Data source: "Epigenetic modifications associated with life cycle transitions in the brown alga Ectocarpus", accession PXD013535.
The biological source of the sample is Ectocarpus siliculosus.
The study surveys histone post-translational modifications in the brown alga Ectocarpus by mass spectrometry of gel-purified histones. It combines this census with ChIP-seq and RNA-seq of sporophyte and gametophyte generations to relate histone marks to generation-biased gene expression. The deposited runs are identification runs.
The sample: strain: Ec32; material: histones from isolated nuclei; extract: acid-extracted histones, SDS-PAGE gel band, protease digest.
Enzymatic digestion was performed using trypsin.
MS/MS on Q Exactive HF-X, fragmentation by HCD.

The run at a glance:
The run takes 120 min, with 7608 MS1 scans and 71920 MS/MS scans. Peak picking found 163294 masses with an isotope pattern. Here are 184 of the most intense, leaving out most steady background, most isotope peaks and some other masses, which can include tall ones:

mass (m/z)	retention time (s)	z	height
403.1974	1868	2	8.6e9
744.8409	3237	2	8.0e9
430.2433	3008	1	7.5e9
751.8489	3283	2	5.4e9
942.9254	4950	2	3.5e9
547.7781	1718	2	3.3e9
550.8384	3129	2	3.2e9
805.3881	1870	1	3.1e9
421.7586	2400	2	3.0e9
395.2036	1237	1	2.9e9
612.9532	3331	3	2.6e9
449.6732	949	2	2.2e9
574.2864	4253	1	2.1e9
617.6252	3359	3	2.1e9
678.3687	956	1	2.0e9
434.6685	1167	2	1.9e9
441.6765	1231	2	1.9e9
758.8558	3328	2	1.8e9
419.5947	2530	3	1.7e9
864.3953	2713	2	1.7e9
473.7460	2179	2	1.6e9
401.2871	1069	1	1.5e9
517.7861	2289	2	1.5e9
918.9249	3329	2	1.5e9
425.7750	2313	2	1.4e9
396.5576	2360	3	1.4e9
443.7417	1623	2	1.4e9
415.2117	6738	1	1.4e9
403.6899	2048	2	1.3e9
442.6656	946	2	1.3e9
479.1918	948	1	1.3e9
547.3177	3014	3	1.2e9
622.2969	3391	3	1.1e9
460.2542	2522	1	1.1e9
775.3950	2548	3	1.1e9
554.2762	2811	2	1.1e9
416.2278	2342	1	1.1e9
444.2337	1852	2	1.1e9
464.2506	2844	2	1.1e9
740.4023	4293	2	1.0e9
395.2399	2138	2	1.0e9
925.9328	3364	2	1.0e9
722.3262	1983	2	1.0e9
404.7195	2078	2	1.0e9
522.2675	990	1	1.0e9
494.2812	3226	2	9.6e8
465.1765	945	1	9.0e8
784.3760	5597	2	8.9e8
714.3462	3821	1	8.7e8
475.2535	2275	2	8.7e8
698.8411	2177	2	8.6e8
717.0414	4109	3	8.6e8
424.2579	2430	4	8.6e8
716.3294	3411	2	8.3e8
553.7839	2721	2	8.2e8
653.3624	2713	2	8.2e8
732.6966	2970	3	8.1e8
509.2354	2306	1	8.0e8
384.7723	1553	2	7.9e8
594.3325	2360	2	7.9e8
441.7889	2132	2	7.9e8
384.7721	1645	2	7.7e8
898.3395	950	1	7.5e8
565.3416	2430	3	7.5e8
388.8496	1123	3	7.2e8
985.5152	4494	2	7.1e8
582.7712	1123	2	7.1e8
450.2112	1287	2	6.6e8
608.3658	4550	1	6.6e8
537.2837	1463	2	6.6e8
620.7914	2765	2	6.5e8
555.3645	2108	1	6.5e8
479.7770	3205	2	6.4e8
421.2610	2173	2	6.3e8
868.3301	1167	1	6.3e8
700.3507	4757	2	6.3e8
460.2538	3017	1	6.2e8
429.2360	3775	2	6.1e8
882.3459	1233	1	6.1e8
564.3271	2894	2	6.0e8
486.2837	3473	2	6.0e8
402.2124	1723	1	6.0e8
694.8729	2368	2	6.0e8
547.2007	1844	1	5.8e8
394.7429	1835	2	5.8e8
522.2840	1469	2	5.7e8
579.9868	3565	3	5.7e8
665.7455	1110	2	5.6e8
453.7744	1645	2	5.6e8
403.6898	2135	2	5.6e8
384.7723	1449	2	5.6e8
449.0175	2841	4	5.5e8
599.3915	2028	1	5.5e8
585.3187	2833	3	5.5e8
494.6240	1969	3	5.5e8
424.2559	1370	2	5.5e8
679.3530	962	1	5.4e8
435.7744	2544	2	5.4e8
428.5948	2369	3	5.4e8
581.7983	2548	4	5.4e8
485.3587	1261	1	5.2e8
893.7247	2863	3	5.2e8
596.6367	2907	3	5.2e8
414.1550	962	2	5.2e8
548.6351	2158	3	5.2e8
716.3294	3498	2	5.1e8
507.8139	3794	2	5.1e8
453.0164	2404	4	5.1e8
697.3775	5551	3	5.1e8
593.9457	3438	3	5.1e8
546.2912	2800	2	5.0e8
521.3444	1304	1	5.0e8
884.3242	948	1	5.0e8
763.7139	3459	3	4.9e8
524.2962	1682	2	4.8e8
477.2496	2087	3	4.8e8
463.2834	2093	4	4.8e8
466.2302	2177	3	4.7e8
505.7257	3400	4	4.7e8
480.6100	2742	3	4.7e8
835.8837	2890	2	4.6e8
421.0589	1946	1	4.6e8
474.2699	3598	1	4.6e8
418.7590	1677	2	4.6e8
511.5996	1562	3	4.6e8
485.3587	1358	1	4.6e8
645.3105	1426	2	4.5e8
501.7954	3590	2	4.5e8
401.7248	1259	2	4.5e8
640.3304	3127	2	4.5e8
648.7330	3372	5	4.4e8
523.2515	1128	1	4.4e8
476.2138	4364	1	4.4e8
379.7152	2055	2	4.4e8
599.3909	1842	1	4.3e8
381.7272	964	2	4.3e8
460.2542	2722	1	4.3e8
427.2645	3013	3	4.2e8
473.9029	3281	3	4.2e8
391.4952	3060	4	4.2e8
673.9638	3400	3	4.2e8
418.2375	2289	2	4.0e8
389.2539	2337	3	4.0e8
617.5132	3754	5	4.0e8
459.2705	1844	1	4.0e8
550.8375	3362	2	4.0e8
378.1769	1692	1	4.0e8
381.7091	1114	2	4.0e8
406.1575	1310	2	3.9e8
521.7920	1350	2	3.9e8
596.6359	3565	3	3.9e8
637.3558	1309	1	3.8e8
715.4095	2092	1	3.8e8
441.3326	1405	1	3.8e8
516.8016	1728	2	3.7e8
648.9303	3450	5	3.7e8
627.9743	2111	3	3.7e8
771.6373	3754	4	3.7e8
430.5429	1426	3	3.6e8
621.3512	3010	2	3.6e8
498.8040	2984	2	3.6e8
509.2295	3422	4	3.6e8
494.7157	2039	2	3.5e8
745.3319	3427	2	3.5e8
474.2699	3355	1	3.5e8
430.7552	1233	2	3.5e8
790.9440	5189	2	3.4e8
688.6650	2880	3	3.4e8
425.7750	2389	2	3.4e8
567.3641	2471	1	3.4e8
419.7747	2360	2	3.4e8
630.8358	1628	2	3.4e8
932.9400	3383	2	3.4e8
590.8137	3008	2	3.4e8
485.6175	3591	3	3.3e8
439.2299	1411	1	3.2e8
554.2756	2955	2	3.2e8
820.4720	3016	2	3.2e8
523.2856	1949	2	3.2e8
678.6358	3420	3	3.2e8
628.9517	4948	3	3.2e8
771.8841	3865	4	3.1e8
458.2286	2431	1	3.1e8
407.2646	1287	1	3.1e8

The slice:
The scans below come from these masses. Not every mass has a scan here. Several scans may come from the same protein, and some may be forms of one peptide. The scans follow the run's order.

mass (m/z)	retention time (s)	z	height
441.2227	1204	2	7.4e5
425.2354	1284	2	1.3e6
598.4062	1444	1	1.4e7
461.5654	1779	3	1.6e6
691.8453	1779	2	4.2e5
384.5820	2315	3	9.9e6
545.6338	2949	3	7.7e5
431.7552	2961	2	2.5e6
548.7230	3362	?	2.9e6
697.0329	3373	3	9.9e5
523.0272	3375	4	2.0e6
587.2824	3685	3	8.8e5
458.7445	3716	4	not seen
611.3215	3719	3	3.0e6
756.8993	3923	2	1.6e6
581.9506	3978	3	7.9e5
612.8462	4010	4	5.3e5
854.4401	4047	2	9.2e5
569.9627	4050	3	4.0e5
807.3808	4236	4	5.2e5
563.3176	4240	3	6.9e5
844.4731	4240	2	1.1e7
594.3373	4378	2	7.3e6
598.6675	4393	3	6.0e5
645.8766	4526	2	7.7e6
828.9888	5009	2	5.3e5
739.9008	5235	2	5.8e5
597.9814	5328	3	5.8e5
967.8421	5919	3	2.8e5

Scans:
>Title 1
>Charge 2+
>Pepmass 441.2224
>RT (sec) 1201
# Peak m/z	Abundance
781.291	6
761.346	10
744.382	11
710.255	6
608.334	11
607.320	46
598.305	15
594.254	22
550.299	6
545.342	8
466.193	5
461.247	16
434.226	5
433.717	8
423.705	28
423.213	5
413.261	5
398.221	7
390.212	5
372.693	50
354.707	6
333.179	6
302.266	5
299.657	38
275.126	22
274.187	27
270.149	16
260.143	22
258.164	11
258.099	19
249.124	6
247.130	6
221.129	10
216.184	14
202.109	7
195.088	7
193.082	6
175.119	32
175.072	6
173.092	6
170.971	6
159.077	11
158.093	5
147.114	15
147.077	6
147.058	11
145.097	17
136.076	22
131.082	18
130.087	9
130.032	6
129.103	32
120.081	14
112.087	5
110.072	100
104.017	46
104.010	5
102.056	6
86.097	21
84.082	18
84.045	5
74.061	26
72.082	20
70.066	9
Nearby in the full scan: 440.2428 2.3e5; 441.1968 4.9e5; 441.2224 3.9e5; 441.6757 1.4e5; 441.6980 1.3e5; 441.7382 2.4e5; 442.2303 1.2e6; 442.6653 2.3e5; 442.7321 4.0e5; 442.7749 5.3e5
Shortlist: {"HHGFEVR": 0.99}
Protein: UDP-glucose 6-dehydrogenase (Esi_0051_0113, D7G3K4)
Explained peaks: V immonium at 72.082, E-H2O immonium at 84.045, E immonium at 102.056, H immonium at 110.072, R-NH3 immonium at 112.087, F immonium at 120.081, y1-NH3 at 158.093, y1 at 175.119, a2 at 247.130, y2 at 274.187, b2 at 275.126, y6++ at 372.693, y4 at 550.299, y5 at 607.320, y6 at 744.382

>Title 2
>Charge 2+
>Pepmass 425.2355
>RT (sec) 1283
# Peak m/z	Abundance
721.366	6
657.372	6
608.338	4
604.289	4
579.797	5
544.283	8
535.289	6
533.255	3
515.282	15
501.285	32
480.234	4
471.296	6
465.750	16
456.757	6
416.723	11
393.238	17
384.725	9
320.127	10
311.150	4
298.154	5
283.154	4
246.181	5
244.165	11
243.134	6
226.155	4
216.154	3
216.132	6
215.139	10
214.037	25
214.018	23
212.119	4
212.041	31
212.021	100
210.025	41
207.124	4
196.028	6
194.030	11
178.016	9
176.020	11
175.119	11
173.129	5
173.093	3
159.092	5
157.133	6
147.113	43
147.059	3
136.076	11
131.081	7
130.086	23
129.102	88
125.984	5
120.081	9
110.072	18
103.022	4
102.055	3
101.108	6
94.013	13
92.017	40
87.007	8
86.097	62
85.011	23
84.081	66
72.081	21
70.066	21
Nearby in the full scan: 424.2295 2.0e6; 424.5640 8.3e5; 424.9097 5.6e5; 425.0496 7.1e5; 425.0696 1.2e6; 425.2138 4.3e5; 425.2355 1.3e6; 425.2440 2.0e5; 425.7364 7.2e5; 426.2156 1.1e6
Shortlist: {"KWM(ox)AAVK": 0.90}
Protein: UDP-glucose 6-dehydrogenase (Esi_0051_0113, D7G3K4)
Explained peaks: V immonium at 72.081, K-NH3 immonium at 84.081, a1 at 101.108, y1-H2O at 129.102, y1-NH3 at 130.086, y1 at 147.113, W immonium at 159.092, y2 at 246.181, b2-NH3 at 298.154, precursor-CH4SO++ at 393.238, precursor-NH3++ at 416.723, b4 at 533.255, y5 at 535.289, b5 at 604.289, y6-CH4SO at 657.372, y6 at 721.366

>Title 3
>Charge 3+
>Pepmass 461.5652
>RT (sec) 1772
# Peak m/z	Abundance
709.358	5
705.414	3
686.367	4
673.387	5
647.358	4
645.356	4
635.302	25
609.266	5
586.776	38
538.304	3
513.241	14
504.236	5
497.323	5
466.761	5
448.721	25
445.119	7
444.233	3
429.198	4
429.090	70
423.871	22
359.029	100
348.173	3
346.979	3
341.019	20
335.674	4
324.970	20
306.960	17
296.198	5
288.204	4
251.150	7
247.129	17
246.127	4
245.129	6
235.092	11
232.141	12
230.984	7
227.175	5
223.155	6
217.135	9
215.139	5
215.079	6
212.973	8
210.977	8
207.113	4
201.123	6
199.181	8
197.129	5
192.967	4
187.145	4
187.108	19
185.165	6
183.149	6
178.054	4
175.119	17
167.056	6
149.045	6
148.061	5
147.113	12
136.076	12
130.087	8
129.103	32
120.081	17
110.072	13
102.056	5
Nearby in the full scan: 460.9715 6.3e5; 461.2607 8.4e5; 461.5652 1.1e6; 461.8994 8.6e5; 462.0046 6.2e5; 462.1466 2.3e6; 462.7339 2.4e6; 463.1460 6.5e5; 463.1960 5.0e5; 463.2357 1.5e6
Shortlist: {"LPFEPESDRHR": 0.99}
Protein: Thioredoxin domain-containing protein (Esi_0021_0053, D7FR43)
Explained peaks: E immonium at 102.056, H immonium at 110.072, F immonium at 120.081, y1 at 175.119, a2 at 183.149, y5++ at 335.674, y10+++ at 423.871, y7++ at 448.721, y8-H2O++ at 504.236, y8++ at 513.241, y9++ at 586.776, y10++ at 635.302

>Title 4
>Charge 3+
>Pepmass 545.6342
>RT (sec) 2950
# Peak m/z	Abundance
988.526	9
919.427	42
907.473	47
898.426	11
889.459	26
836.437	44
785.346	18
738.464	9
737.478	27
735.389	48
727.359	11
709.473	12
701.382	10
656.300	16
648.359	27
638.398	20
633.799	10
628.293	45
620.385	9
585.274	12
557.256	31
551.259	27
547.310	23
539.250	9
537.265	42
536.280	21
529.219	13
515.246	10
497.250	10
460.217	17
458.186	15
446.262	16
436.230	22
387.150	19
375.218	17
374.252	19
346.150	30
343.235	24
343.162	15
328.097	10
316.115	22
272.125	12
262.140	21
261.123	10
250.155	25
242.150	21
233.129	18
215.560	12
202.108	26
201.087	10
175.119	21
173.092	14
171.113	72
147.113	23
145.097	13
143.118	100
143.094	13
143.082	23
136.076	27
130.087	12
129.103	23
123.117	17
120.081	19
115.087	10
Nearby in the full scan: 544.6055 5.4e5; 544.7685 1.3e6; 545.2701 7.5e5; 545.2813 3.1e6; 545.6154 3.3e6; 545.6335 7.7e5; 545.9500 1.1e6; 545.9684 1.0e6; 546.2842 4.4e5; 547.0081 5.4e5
Shortlist: {"ALRPLSVLEDEAGHK": 0.90}
Protein: Thioredoxin domain-containing protein (Esi_0021_0053, D7FR43)
Explained peaks: y1-H2O at 129.103, y1-NH3 at 130.087, y1 at 147.113, b6-H2O at 620.385, b6 at 638.398, y6 at 656.300, y7 at 785.346, y8 at 898.426
Apparently also in the isolation window: VAAAEDAVATSTTALDK [z=3] - b2 at 171.113, b3 at 242.150, y2 at 262.140, y4 at 446.262, y5 at 547.310, b6 at 557.256, b7 at 628.293, y6 at 648.359, b8 at 727.359, y7 at 735.389, y8 at 836.437, y9 at 907.473

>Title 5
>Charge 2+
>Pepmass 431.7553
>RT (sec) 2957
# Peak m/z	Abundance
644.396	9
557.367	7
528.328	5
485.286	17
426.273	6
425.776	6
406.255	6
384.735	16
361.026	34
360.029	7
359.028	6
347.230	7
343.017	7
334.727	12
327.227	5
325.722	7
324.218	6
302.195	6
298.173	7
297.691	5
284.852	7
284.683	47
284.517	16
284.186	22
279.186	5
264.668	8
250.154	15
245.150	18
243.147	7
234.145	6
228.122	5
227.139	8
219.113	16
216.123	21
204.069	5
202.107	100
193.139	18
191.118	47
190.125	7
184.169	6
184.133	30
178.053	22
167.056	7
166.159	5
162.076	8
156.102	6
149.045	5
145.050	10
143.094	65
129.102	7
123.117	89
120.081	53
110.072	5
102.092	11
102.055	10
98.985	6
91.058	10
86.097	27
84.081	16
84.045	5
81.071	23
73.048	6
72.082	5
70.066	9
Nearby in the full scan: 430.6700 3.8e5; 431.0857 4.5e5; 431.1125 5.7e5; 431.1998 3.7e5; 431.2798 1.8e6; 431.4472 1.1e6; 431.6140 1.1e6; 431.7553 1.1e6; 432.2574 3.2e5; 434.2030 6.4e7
Shortlist: {"AFSPLLSK": 0.98}
Protein: Thioredoxin domain-containing protein (Esi_0021_0053, D7FR43)
Explained peaks: P immonium at 70.066, K-NH3 immonium at 84.081, L/I immonium at 86.097, F immonium at 120.081, y1-H2O at 129.102, a2 at 191.118, b2 at 219.113, y2 at 234.145, y5++ at 279.186, y3 at 347.230, y5 at 557.367, y6 at 644.396

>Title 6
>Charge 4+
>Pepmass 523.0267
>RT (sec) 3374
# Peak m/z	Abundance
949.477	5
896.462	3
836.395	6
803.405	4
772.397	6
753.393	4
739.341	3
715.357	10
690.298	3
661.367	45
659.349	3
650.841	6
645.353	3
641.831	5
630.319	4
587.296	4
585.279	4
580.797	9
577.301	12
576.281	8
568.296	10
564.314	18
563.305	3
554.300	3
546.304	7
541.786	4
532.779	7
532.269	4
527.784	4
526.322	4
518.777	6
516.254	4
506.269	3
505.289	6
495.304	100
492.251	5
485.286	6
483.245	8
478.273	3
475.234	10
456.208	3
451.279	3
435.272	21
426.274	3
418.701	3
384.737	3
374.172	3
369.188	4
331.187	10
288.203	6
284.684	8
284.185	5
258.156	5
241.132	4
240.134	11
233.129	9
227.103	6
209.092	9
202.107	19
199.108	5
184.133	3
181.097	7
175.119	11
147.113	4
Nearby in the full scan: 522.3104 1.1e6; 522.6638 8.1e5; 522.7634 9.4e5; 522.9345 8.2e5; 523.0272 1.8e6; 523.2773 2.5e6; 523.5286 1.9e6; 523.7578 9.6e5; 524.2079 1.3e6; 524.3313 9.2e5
Shortlist: {"EKTDKPFHVAFQPEFLR": 0.99}
Protein: UDP-glucose 6-dehydrogenase (Esi_0051_0113, D7G3K4)
Explained peaks: y1 at 175.119, b2-H2O at 240.134, y2 at 288.203, y5++ at 331.187, int PEF at 374.172, y3 at 435.272, b4-H2O at 456.208, b8-H2O++ at 483.245, b8++ at 492.251, b9-H2O++ at 532.779, b9++ at 541.786, y4-H2O at 546.304, y4 at 564.314, b10-H2O++ at 568.296, b10++ at 577.301, b11-H2O++ at 641.831, b11++ at 650.841, y5 at 661.367, y6-NH3 at 772.397, b16-NH3++ at 949.477

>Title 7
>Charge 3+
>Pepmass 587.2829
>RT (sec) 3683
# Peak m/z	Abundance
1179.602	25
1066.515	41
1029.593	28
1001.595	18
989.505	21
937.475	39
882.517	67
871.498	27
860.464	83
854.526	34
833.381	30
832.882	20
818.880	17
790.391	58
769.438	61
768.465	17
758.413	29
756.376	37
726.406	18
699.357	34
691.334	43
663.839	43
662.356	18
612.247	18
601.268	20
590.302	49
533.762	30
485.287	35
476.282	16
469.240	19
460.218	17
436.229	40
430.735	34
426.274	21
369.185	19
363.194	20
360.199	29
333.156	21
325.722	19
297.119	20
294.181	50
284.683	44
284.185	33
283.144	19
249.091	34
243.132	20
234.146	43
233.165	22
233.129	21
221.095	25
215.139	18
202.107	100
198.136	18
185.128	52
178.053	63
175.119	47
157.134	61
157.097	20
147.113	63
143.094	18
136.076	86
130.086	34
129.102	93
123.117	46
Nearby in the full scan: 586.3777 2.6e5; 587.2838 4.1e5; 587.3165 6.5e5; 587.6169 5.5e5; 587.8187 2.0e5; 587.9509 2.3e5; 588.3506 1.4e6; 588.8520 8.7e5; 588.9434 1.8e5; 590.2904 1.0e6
Shortlist: {"M(ox)TNAFLEFVGRDESK": 0.99}
Protein: UDP-glucose 6-dehydrogenase (Esi_0051_0113, D7G3K4)
Explained peaks: y1-H2O at 129.102, y1-NH3 at 130.086, y1 at 147.113, a2 at 221.095, y2 at 234.146, b2 at 249.091, int NAF at 333.156, y8++ at 469.240, y9++ at 533.762, y10++ at 590.302, y11++ at 663.839, y6 at 691.334, y12++ at 699.357, y13++ at 756.376, y8 at 937.475, y9 at 1066.515, y10 at 1179.602

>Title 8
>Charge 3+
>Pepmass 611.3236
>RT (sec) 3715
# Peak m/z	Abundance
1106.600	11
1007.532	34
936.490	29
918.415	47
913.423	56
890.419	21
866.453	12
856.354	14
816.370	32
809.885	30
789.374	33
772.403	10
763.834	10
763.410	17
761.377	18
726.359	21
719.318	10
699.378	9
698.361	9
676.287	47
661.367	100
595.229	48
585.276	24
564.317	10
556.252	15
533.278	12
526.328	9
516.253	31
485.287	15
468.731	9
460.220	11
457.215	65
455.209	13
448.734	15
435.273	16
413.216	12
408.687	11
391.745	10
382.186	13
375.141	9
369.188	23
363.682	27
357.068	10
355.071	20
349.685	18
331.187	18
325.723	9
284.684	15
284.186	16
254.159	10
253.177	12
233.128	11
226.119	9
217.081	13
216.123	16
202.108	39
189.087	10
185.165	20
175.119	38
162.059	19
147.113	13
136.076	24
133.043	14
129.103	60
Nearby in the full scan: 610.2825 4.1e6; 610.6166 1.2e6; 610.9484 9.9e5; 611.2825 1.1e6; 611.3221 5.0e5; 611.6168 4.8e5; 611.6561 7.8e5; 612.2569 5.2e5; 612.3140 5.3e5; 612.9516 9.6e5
Relative to scan 6, this peptide measures about 257.13 Da lighter. Shared peaks include scan 6's y1, y3, y4, y5 and y5++. Moved by the same mass, divided by the ion's charge: scan 6's b8++ to 363.682 (b6++ here), b9++ to 413.216 (b7++ here), b10++ to 448.734 (b8++ here).
Shortlist: {"TDKPFHVAFQPEFLR": 0.99}
Protein: UDP-glucose 6-dehydrogenase (Esi_0051_0113, D7G3K4)
Explained peaks: y1 at 175.119, a2 at 189.087, b2 at 217.081, y5++ at 331.187, b6++ at 363.682, int PFH at 382.186, b7++ at 413.216, y3 at 435.273, b8++ at 448.734, y4 at 564.317, y5 at 661.367, a6 at 698.361, b6 at 726.359, y6-NH3 at 772.403, y7 at 936.490, y8 at 1007.532, y9 at 1106.600

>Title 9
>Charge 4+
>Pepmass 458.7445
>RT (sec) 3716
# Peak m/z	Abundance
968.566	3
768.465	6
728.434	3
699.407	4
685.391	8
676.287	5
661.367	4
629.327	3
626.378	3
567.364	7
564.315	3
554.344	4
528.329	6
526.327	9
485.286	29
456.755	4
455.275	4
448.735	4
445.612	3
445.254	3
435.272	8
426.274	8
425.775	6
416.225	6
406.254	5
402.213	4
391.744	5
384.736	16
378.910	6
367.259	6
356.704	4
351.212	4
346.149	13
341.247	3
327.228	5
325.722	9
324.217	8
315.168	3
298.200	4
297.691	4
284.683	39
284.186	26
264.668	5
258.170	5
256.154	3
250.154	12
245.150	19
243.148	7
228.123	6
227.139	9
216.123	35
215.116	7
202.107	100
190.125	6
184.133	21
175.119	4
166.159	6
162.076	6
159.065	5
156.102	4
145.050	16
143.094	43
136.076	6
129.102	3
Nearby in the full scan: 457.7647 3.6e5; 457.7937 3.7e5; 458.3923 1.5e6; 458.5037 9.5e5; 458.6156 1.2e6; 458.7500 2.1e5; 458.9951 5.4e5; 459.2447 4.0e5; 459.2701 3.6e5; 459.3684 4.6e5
Same neutral mass as scan 8, at another charge and at about the same time. Shared peaks include that scan's b8++, y1, y3, y4 and y5.
Shortlist: {"TDKPFHVAFQPEFLR": 0.90}
Protein: UDP-glucose 6-dehydrogenase (Esi_0051_0113, D7G3K4)
Explained peaks: y1 at 175.119, y3 at 435.272, b8++ at 448.735, y4 at 564.315, y5 at 661.367

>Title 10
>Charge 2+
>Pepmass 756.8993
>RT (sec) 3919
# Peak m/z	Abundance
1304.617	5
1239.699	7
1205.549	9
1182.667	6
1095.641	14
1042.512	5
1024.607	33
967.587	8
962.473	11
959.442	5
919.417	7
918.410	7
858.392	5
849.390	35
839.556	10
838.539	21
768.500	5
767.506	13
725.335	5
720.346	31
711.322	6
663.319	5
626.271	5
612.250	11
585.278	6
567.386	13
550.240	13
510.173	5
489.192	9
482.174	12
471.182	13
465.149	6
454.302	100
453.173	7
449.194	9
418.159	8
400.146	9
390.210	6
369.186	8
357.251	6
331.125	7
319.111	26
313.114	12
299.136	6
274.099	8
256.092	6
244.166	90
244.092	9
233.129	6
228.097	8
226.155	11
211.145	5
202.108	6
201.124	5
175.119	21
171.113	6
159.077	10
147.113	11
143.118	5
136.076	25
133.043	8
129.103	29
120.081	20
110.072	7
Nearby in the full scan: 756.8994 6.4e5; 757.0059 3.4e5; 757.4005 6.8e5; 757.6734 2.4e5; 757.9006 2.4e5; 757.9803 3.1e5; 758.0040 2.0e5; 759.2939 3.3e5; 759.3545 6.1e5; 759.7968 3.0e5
Shortlist: {"GDTGSAGEASLIPLPK": 0.99}
Protein: Thioredoxin domain-containing protein (Esi_0021_0053, D7FR43)
Explained peaks: y1-H2O at 129.103, y1 at 147.113, int TG at 159.077, int SL at 201.124, int IP at 211.145, y2-H2O at 226.155, y2 at 244.166, b3-H2O at 256.092, b3 at 274.099, b4-H2O at 313.114, b4 at 331.125, y3 at 357.251, b5-H2O at 400.146, b5 at 418.159, y4 at 454.302, b6-H2O at 471.182, b6 at 489.192, y5 at 567.386, y7 at 767.506, y8 at 838.539, y9 at 967.587, y10 at 1024.607, y11 at 1095.641, y12 at 1182.667, y13 at 1239.699

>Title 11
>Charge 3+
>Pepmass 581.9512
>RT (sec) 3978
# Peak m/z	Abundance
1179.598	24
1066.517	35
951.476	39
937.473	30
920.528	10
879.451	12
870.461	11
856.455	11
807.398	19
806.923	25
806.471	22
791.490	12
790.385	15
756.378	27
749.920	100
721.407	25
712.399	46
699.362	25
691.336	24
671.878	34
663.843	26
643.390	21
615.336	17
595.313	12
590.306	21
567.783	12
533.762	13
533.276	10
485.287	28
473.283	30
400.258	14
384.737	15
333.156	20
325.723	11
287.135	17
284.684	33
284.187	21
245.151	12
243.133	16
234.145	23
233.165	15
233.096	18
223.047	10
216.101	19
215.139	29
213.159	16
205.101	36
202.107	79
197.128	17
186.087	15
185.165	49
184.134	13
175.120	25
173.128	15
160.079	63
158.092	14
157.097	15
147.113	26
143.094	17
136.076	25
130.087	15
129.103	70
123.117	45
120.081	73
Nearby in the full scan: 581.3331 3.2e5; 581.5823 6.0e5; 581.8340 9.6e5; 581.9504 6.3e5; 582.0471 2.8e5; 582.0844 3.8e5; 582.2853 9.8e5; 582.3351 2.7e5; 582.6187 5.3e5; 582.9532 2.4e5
Compared with scan 7, this peptide measures about 16.00 Da lighter. The peaks in common include scan 7's y8, y9, y9++, y10, y10++, y11++, y12++ and y13++. Shifted by that mass: that scan's b2 to 233.096.
Shortlist: {"MTNAFLEFVGRDESK": 0.99}
Protein: UDP-glucose 6-dehydrogenase (Esi_0051_0113, D7G3K4)
Explained peaks: F immonium at 120.081, y1-H2O at 129.103, y1-NH3 at 130.087, y1 at 147.113, a2 at 205.101, b2 at 233.096, y2 at 234.145, int TNA at 287.135, int NAF at 333.156, y9++ at 533.762, y10++ at 590.306, y11++ at 663.843, y6 at 691.336, y12++ at 699.362, y13++ at 756.378, y8 at 937.473, y9 at 1066.517, y10 at 1179.598

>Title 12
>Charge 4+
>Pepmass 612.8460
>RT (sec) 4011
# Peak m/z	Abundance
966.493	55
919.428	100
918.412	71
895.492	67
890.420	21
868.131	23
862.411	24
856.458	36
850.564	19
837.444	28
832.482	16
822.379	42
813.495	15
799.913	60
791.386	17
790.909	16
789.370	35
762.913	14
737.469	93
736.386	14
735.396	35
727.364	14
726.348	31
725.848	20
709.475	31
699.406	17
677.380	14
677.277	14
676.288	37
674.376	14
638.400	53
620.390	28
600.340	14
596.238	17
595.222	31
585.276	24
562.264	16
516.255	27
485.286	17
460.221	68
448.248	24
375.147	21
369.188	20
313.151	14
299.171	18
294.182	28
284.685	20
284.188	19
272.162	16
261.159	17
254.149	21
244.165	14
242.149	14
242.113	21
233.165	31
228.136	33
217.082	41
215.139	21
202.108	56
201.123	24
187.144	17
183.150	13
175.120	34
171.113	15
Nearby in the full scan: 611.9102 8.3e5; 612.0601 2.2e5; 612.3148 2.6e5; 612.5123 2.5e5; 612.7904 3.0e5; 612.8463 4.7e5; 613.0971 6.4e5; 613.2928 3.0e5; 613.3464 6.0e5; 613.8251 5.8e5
Shortlist: {"ALRPLSVLEDEAGHKLSPAAVFK": 0.90}
Protein: Thioredoxin domain-containing protein (Esi_0021_0053, D7FR43)
Explained peaks: int AAV at 242.149, y2 at 294.182, b6-H2O at 620.390, b6 at 638.400, a7 at 709.475, y14++ at 735.396, b14-NH3++ at 736.386, b7 at 737.469, y15-H2O++ at 790.909, y15++ at 799.913, y16++ at 856.458

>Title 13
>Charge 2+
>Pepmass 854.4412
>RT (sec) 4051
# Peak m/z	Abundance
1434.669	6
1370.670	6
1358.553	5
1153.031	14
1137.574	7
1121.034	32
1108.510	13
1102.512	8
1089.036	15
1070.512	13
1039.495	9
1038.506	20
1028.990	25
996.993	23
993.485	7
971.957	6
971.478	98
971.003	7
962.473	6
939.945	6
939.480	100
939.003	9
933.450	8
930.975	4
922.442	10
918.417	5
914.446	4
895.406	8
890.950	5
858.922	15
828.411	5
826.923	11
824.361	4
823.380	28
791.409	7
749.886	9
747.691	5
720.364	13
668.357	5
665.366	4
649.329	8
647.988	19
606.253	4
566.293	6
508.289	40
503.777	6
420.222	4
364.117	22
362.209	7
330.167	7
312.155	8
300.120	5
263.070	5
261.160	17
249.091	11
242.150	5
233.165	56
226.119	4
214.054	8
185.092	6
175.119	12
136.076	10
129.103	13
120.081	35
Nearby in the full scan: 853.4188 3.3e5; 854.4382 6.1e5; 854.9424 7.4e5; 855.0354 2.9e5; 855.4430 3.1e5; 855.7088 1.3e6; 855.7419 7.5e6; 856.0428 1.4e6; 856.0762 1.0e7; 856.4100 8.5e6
Shortlist: {"ESIIQVGC(cam)GVVGGAYAK": 0.90}
Protein: UDP-glucose 6-dehydrogenase (Esi_0051_0113, D7G3K4)
Explained peaks: y1-H2O at 129.103, Y immonium at 136.076, b3-H2O at 312.155, b3 at 330.167, y6 at 566.293, y7 at 665.366, y11 at 1038.506, y12 at 1137.574

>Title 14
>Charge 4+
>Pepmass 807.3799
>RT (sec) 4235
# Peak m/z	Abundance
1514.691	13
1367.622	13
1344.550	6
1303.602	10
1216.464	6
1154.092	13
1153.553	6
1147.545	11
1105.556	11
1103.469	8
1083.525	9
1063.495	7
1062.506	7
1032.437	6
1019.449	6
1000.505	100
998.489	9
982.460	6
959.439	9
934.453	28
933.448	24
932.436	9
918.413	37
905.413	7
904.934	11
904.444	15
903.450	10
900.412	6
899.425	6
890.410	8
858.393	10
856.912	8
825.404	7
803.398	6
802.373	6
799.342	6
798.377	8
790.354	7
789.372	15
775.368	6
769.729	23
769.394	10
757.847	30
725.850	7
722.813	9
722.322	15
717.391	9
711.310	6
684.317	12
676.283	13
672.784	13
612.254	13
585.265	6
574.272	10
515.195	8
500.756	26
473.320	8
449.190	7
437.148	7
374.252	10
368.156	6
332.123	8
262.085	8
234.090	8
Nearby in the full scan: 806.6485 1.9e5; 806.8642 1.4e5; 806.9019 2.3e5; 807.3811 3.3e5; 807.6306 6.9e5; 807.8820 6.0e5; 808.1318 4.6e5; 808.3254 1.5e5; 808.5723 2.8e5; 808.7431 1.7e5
Shortlist: {"AVSC(cam)EEDAR(me)APWQVVFGYM(ox)PGEEDVKAR": 0.90}
Protein: UDP-glucose 6-dehydrogenase (Esi_0051_0113, D7G3K4)
Explained peaks: y3 at 374.252, y4 at 473.320, y9++ at 500.756, int FGYM(ox) at 515.195, y10++ at 574.272, y12++ at 684.317, y6 at 717.391, b13++ at 757.847, b14-H2O++ at 798.377, b15++ at 856.912, y8 at 903.450, y9 at 1000.505, y26+++ at 1019.449, b9 at 1032.437, y18++ at 1062.506, b10 at 1103.469, y10 at 1147.545, y12 at 1367.622, b13 at 1514.691

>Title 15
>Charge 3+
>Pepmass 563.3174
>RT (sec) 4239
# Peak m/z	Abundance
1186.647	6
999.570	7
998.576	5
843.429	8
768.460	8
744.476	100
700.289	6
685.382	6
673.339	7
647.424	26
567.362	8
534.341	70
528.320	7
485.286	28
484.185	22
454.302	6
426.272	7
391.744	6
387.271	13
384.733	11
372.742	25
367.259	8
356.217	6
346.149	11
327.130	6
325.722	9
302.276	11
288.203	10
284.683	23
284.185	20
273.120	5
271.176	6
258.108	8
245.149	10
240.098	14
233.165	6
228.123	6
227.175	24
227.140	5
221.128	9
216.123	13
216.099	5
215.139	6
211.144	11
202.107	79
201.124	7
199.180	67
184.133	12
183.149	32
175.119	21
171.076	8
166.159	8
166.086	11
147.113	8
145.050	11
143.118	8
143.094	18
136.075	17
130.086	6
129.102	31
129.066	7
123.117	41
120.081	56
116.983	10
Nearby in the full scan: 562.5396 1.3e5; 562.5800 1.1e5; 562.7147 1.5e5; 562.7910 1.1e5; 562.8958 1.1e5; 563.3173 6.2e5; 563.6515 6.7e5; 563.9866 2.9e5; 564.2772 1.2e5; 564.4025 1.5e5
Shortlist: {"LIEQSTGNTPIFVIR": 0.99}
Protein: UDP-glucose 6-dehydrogenase (Esi_0051_0113, D7G3K4)
Explained peaks: F immonium at 120.081, y1 at 175.119, int PI-CO at 183.149, a2 at 199.180, int PI at 211.144, int QS at 216.099, b2 at 227.175, int EQ-H2O at 240.098, int EQ at 258.108, y2-NH3 at 271.176, int TGN at 273.120, y2 at 288.203, b3 at 356.217, y6++ at 372.742, y3 at 387.271, y4 at 534.341, y5 at 647.424, y6 at 744.476, y9-H2O at 998.576, y9-NH3 at 999.570, y11-H2O at 1186.647

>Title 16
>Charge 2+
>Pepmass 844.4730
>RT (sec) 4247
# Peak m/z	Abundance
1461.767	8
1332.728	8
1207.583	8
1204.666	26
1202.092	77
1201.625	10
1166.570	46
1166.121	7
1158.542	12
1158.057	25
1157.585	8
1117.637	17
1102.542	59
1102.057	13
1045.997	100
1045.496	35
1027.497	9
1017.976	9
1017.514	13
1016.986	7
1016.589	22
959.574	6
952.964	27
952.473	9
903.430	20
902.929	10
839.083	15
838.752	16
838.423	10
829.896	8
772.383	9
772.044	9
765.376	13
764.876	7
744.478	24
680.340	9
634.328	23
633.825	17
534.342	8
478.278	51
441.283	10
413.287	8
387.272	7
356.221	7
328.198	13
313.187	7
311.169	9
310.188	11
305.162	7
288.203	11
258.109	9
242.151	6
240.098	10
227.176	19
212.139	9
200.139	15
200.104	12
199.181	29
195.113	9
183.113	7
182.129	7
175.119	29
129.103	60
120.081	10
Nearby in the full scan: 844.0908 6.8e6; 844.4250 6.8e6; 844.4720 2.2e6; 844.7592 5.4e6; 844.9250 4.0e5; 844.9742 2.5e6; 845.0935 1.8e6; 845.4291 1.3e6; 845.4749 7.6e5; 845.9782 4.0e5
The same neutral mass as scan 15, at another charge and at about the same time. The peaks in common include that scan's b2, b3, y1, y2, y3, y4 and y6.
Shortlist: {"LIEQSTGNTPIFVIR": 0.99}
Protein: UDP-glucose 6-dehydrogenase (Esi_0051_0113, D7G3K4)
Explained peaks: F immonium at 120.081, y1 at 175.119, a2 at 199.181, b2 at 227.176, y2 at 288.203, b3 at 356.221, y3 at 387.272, y4 at 534.342, y6 at 744.478, y8 at 959.574, y9 at 1016.589, y10 at 1117.637, y11 at 1204.666, y12 at 1332.728, y13 at 1461.767
Apparently also in the isolation window: KAQLGEVFEFDRTSLESDGVFR [z=3] - b2 at 200.139, b3 at 328.198, b4 at 441.283, y4 at 478.278, y6 at 680.340

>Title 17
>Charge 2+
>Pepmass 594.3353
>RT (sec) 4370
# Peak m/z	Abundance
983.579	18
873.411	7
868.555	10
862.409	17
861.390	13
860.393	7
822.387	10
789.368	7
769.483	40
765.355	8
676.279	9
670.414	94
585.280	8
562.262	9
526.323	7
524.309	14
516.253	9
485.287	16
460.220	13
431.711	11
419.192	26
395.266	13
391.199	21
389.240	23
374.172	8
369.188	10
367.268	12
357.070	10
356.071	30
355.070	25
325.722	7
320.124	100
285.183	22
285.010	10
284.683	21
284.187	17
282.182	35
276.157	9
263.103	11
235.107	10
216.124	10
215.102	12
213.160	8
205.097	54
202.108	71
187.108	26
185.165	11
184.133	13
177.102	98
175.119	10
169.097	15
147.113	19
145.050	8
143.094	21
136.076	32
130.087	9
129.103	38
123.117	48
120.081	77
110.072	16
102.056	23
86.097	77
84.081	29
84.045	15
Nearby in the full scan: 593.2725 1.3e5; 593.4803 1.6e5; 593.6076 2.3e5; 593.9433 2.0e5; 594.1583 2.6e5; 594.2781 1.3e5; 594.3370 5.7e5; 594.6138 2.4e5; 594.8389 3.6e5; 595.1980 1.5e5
Shortlist: {"GFDVVPAIIEK": 0.99}
Protein: UDP-glucose 6-dehydrogenase (Esi_0051_0113, D7G3K4)
Explained peaks: E-H2O immonium at 84.045, K-NH3 immonium at 84.081, L/I immonium at 86.097, E immonium at 102.056, F immonium at 120.081, y1-H2O at 129.103, y1-NH3 at 130.087, y1 at 147.113, int PA at 169.097, a2 at 177.102, int DV-CO at 187.108, b2 at 205.097, int DV at 215.102, int FD-CO at 235.107, int FD at 263.103, y2 at 276.157, int PAI at 282.182, b3 at 320.124, y3 at 389.240, a4 at 391.199, int PAII at 395.266, b4 at 419.192, int PAIIE at 524.309, y6 at 670.414, y7 at 769.483, y8 at 868.555, y9 at 983.579

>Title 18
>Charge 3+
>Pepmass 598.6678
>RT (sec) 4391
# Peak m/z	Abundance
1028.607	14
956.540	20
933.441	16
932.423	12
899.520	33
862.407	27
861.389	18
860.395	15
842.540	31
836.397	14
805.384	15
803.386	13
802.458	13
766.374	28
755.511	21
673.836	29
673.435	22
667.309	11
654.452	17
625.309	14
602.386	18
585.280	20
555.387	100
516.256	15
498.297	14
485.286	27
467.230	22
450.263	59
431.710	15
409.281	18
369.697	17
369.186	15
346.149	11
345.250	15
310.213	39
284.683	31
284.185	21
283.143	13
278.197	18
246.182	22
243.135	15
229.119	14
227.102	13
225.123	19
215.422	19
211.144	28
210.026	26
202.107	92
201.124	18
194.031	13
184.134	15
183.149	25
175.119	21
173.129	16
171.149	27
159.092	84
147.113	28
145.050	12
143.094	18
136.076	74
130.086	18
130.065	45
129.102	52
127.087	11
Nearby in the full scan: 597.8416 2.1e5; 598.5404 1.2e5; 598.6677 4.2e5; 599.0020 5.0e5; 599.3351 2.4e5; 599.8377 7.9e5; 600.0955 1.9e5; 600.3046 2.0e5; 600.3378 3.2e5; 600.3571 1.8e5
Shortlist: {"LDM(ox)KYVWSTVPLVVK": 0.99}
Protein: UDP-glucose 6-dehydrogenase (Esi_0051_0113, D7G3K4)
Explained peaks: y1-H2O at 129.102, y1-NH3 at 130.086, Y immonium at 136.076, y1 at 147.113, W immonium at 159.092, y3++ at 173.129, a2 at 201.124, b2 at 229.119, y2 at 246.182, y5++ at 278.197, int VPL at 310.213, y3 at 345.250, int VPLV at 409.281, y5 at 555.387, y6 at 654.452, b5 at 667.309, y7 at 755.511, b6 at 766.374, y8 at 842.540, y9 at 1028.607

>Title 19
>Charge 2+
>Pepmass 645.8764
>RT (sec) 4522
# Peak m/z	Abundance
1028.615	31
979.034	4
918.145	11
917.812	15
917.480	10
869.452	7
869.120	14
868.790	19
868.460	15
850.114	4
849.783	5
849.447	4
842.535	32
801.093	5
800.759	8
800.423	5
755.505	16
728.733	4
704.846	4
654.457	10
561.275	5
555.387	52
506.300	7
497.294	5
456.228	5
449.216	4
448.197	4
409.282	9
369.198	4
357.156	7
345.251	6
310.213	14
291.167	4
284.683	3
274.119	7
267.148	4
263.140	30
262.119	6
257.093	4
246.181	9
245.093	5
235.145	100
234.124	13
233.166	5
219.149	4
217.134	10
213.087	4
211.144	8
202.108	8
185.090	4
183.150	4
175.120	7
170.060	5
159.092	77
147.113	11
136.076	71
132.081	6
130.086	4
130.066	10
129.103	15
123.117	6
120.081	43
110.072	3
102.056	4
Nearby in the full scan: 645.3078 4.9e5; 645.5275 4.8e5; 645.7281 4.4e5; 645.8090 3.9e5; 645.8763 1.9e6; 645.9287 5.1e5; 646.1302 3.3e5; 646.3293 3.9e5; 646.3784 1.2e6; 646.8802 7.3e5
Against scan 18, this peptide measures about 503.24 Da lighter. The peaks in common include that scan's y1, y2, y3, y5, y6, y7, y8 and y9.
Shortlist: {"YVWSTVPLVVK": 0.99}
Protein: UDP-glucose 6-dehydrogenase (Esi_0051_0113, D7G3K4)
Explained peaks: y1-H2O at 129.103, y1-NH3 at 130.086, Y immonium at 136.076, y1 at 147.113, W immonium at 159.092, int PL-CO at 183.150, int PL at 211.144, a2 at 235.145, y2 at 246.181, b2 at 263.140, int WS at 274.119, int VPL at 310.213, y3 at 345.251, int VPLV at 409.282, b3 at 449.216, y9-NH3++ at 506.300, y5 at 555.387, y6 at 654.457, y7 at 755.505, y8 at 842.535, y9 at 1028.615

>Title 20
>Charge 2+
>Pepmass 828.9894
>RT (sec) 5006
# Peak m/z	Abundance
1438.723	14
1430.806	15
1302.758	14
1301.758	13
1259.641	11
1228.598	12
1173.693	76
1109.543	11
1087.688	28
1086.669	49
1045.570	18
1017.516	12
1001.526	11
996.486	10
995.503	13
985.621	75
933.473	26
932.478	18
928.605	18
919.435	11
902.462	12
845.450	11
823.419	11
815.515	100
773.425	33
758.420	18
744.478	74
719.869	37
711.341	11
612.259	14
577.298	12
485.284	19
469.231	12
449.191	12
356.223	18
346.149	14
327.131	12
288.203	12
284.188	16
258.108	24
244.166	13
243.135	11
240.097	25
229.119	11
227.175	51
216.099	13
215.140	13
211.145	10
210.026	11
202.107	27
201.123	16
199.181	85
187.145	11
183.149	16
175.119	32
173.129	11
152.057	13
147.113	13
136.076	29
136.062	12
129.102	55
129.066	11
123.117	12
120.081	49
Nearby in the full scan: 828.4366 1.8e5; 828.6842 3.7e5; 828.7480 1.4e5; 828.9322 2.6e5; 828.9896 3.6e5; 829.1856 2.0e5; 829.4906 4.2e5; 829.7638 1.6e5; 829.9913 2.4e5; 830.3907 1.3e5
Shortlist: {"LIEQSTGIAPIFVIR": 0.99}
Protein: a variant or close relative of UDP-glucose 6-dehydrogenase (Esi_0051_0113, D7G3K4)
Explained peaks: F immonium at 120.081, y1 at 175.119, int PI-CO at 183.149, a2 at 199.181, int PI at 211.145, int IE-CO at 215.140, int QS at 216.099, b2 at 227.175, int EQ-H2O at 240.097, int IE at 243.135, int EQ at 258.108, y2 at 288.203, b3 at 356.223, y6 at 744.478, y7 at 815.515, y8 at 928.605, y9 at 985.621, y10 at 1086.669, y11 at 1173.693, y12 at 1301.758, y12 iso1 at 1302.758, y13 at 1430.806

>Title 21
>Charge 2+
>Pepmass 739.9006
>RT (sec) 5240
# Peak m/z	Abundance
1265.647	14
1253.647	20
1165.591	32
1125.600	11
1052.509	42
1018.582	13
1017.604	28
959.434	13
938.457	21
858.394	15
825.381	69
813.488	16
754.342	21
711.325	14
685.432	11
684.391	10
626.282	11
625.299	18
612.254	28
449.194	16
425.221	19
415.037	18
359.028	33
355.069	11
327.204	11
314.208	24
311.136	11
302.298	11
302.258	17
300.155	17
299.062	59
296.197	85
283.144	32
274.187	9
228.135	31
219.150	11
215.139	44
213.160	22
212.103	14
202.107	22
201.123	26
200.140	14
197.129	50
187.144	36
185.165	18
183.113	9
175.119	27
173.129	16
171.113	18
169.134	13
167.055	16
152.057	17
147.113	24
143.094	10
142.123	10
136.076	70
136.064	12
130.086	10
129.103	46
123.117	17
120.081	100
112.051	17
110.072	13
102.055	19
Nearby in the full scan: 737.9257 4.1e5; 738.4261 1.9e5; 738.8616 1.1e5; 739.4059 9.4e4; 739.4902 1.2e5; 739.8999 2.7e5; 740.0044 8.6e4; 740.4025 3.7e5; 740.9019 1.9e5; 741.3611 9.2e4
Shortlist: {"LTVLNIAEAEFMK": 0.99}
Protein: UDP-glucose 6-dehydrogenase (Esi_0051_0113, D7G3K4)
Explained peaks: E immonium at 102.055, F immonium at 120.081, y1-H2O at 129.103, y1-NH3 at 130.086, y1 at 147.113, a2 at 187.144, b2-H2O at 197.129, b2 at 215.139, b3-H2O at 296.197, b3 at 314.208, int VLN at 327.204, y3 at 425.221, y5 at 625.299, y6 at 754.342, y7 at 825.381, y8 at 938.457, y9 at 1052.509, y10 at 1165.591

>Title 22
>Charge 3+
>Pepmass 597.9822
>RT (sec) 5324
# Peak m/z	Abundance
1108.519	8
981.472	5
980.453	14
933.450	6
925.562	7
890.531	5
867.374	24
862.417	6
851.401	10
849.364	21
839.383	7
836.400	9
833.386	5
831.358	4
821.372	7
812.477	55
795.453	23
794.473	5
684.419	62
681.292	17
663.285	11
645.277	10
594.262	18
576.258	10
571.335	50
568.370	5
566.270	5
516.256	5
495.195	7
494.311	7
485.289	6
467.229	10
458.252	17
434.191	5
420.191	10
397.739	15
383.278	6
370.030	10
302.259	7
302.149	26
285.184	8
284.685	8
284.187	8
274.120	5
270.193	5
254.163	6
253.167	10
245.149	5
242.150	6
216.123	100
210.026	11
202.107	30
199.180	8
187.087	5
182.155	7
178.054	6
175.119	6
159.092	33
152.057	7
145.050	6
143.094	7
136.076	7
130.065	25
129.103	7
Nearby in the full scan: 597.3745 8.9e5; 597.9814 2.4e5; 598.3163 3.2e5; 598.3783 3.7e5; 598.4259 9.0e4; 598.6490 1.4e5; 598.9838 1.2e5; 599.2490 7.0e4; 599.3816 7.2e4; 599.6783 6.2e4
Shortlist: {"EGNHGVSWLQLLRPW": 0.99}
Protein: Thioredoxin domain-containing protein (Esi_0021_0053, D7FR43)
Explained peaks: W immonium at 159.092, y1-H2O at 187.087, int LQ at 242.150, int RP at 254.163, int LR at 270.193, int SW at 274.120, y2 at 302.149, int LLR at 383.278, b8++ at 434.191, y3 at 458.252, b5 at 495.195, a6 at 566.270, y4 at 571.335, b6-H2O at 576.258, b6 at 594.262, b7-H2O at 663.285, b7 at 681.292, y5 at 684.419, y6-NH3 at 795.453, y6 at 812.477, a8 at 839.383, b8-H2O at 849.364, b8 at 867.374, y7 at 925.562, b9 at 980.453, b10 at 1108.519

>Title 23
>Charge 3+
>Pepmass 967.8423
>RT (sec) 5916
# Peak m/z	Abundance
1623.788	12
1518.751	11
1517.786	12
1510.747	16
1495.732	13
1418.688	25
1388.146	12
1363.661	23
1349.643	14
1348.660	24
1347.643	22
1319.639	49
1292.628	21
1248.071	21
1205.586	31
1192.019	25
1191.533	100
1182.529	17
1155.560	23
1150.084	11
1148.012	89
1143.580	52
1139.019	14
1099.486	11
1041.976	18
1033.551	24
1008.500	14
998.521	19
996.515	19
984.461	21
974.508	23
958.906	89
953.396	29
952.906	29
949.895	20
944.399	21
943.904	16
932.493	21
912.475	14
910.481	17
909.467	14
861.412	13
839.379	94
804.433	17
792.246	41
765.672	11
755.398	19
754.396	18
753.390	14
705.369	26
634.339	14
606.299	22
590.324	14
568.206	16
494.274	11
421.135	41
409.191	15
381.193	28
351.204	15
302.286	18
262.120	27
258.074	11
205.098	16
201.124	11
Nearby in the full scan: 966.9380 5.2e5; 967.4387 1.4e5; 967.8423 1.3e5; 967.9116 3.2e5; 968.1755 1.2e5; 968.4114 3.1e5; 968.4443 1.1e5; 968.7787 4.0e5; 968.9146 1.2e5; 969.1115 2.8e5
Shortlist: {"AAESFGVQALPTLVVVNGDTGAVVTSWGR": 0.90}
Protein: Thioredoxin domain-containing protein (Esi_0021_0053, D7FR43)
Explained peaks: y5 at 606.299, y6 at 705.369, y7 at 804.433, b9 at 861.412, y9 at 932.493, b10 at 974.508, y10 at 1033.551, b12-NH3 at 1155.560, y12 at 1205.586, y13 at 1319.639, y14 at 1418.688, y15 at 1517.786

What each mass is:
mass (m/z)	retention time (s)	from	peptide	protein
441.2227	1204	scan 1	HHGFEVR	UDP-glucose 6-dehydrogenase (D7G3K4)
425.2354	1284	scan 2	KWM(ox)AAVK	UDP-glucose 6-dehydrogenase (D7G3K4)
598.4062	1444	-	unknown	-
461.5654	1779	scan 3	LPFEPESDRHR	Thioredoxin domain-containing protein (D7FR43)
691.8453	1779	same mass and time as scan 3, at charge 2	LPFEPESDRHR	Thioredoxin domain-containing protein (D7FR43)
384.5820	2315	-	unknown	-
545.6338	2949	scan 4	ALRPLSVLEDEAGHK	Thioredoxin domain-containing protein (D7FR43)
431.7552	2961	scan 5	AFSPLLSK	Thioredoxin domain-containing protein (D7FR43)
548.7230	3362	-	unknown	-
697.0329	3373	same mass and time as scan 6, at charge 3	EKTDKPFHVAFQPEFLR	UDP-glucose 6-dehydrogenase (D7G3K4)
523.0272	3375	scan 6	EKTDKPFHVAFQPEFLR	UDP-glucose 6-dehydrogenase (D7G3K4)
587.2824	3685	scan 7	M(ox)TNAFLEFVGRDESK	UDP-glucose 6-dehydrogenase (D7G3K4)
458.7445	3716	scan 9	TDKPFHVAFQPEFLR	UDP-glucose 6-dehydrogenase (D7G3K4)
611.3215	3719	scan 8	TDKPFHVAFQPEFLR	UDP-glucose 6-dehydrogenase (D7G3K4)
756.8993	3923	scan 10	GDTGSAGEASLIPLPK	Thioredoxin domain-containing protein (D7FR43)
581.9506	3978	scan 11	MTNAFLEFVGRDESK	UDP-glucose 6-dehydrogenase (D7G3K4)
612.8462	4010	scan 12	ALRPLSVLEDEAGHKLSPAAVFK	Thioredoxin domain-containing protein (D7FR43)
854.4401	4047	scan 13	ESIIQVGC(cam)GVVGGAYAK	UDP-glucose 6-dehydrogenase (D7G3K4)
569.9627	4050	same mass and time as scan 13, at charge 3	ESIIQVGC(cam)GVVGGAYAK	UDP-glucose 6-dehydrogenase (D7G3K4)
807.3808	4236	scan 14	AVSC(cam)EEDAR(me)APWQVVFGYM(ox)PGEEDVKAR	UDP-glucose 6-dehydrogenase (D7G3K4)
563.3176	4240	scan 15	LIEQSTGNTPIFVIR	UDP-glucose 6-dehydrogenase (D7G3K4)
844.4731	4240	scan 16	LIEQSTGNTPIFVIR	UDP-glucose 6-dehydrogenase (D7G3K4)
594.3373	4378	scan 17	GFDVVPAIIEK	UDP-glucose 6-dehydrogenase (D7G3K4)
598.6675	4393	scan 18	LDM(ox)KYVWSTVPLVVK	UDP-glucose 6-dehydrogenase (D7G3K4)
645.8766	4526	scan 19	YVWSTVPLVVK	UDP-glucose 6-dehydrogenase (D7G3K4)
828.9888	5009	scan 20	LIEQSTGIAPIFVIR	a variant or close relative of UDP-glucose 6-dehydrogenase (D7G3K4)
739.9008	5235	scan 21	LTVLNIAEAEFMK	UDP-glucose 6-dehydrogenase (D7G3K4)
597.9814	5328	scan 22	EGNHGVSWLQLLRPW	Thioredoxin domain-containing protein (D7FR43)
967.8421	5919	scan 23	AAESFGVQALPTLVVVNGDTGAVVTSWGR	Thioredoxin domain-containing protein (D7FR43)

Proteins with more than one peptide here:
- Scans 1, 2, 6, 7, 8, 9, 11, 13, 14, 15, 16, 17, 18, 19, 20 and 21: 13 peptides of UDP-glucose 6-dehydrogenase (Esi_0051_0113, D7G3K4) or of its close relatives.
- Scans 3, 4, 5, 10, 12, 22 and 23: 7 peptides of Thioredoxin domain-containing protein (Esi_0021_0053, D7FR43). These scans cover residues 23-61, 79-86, 121-160 and 176-190 of its 190 residues.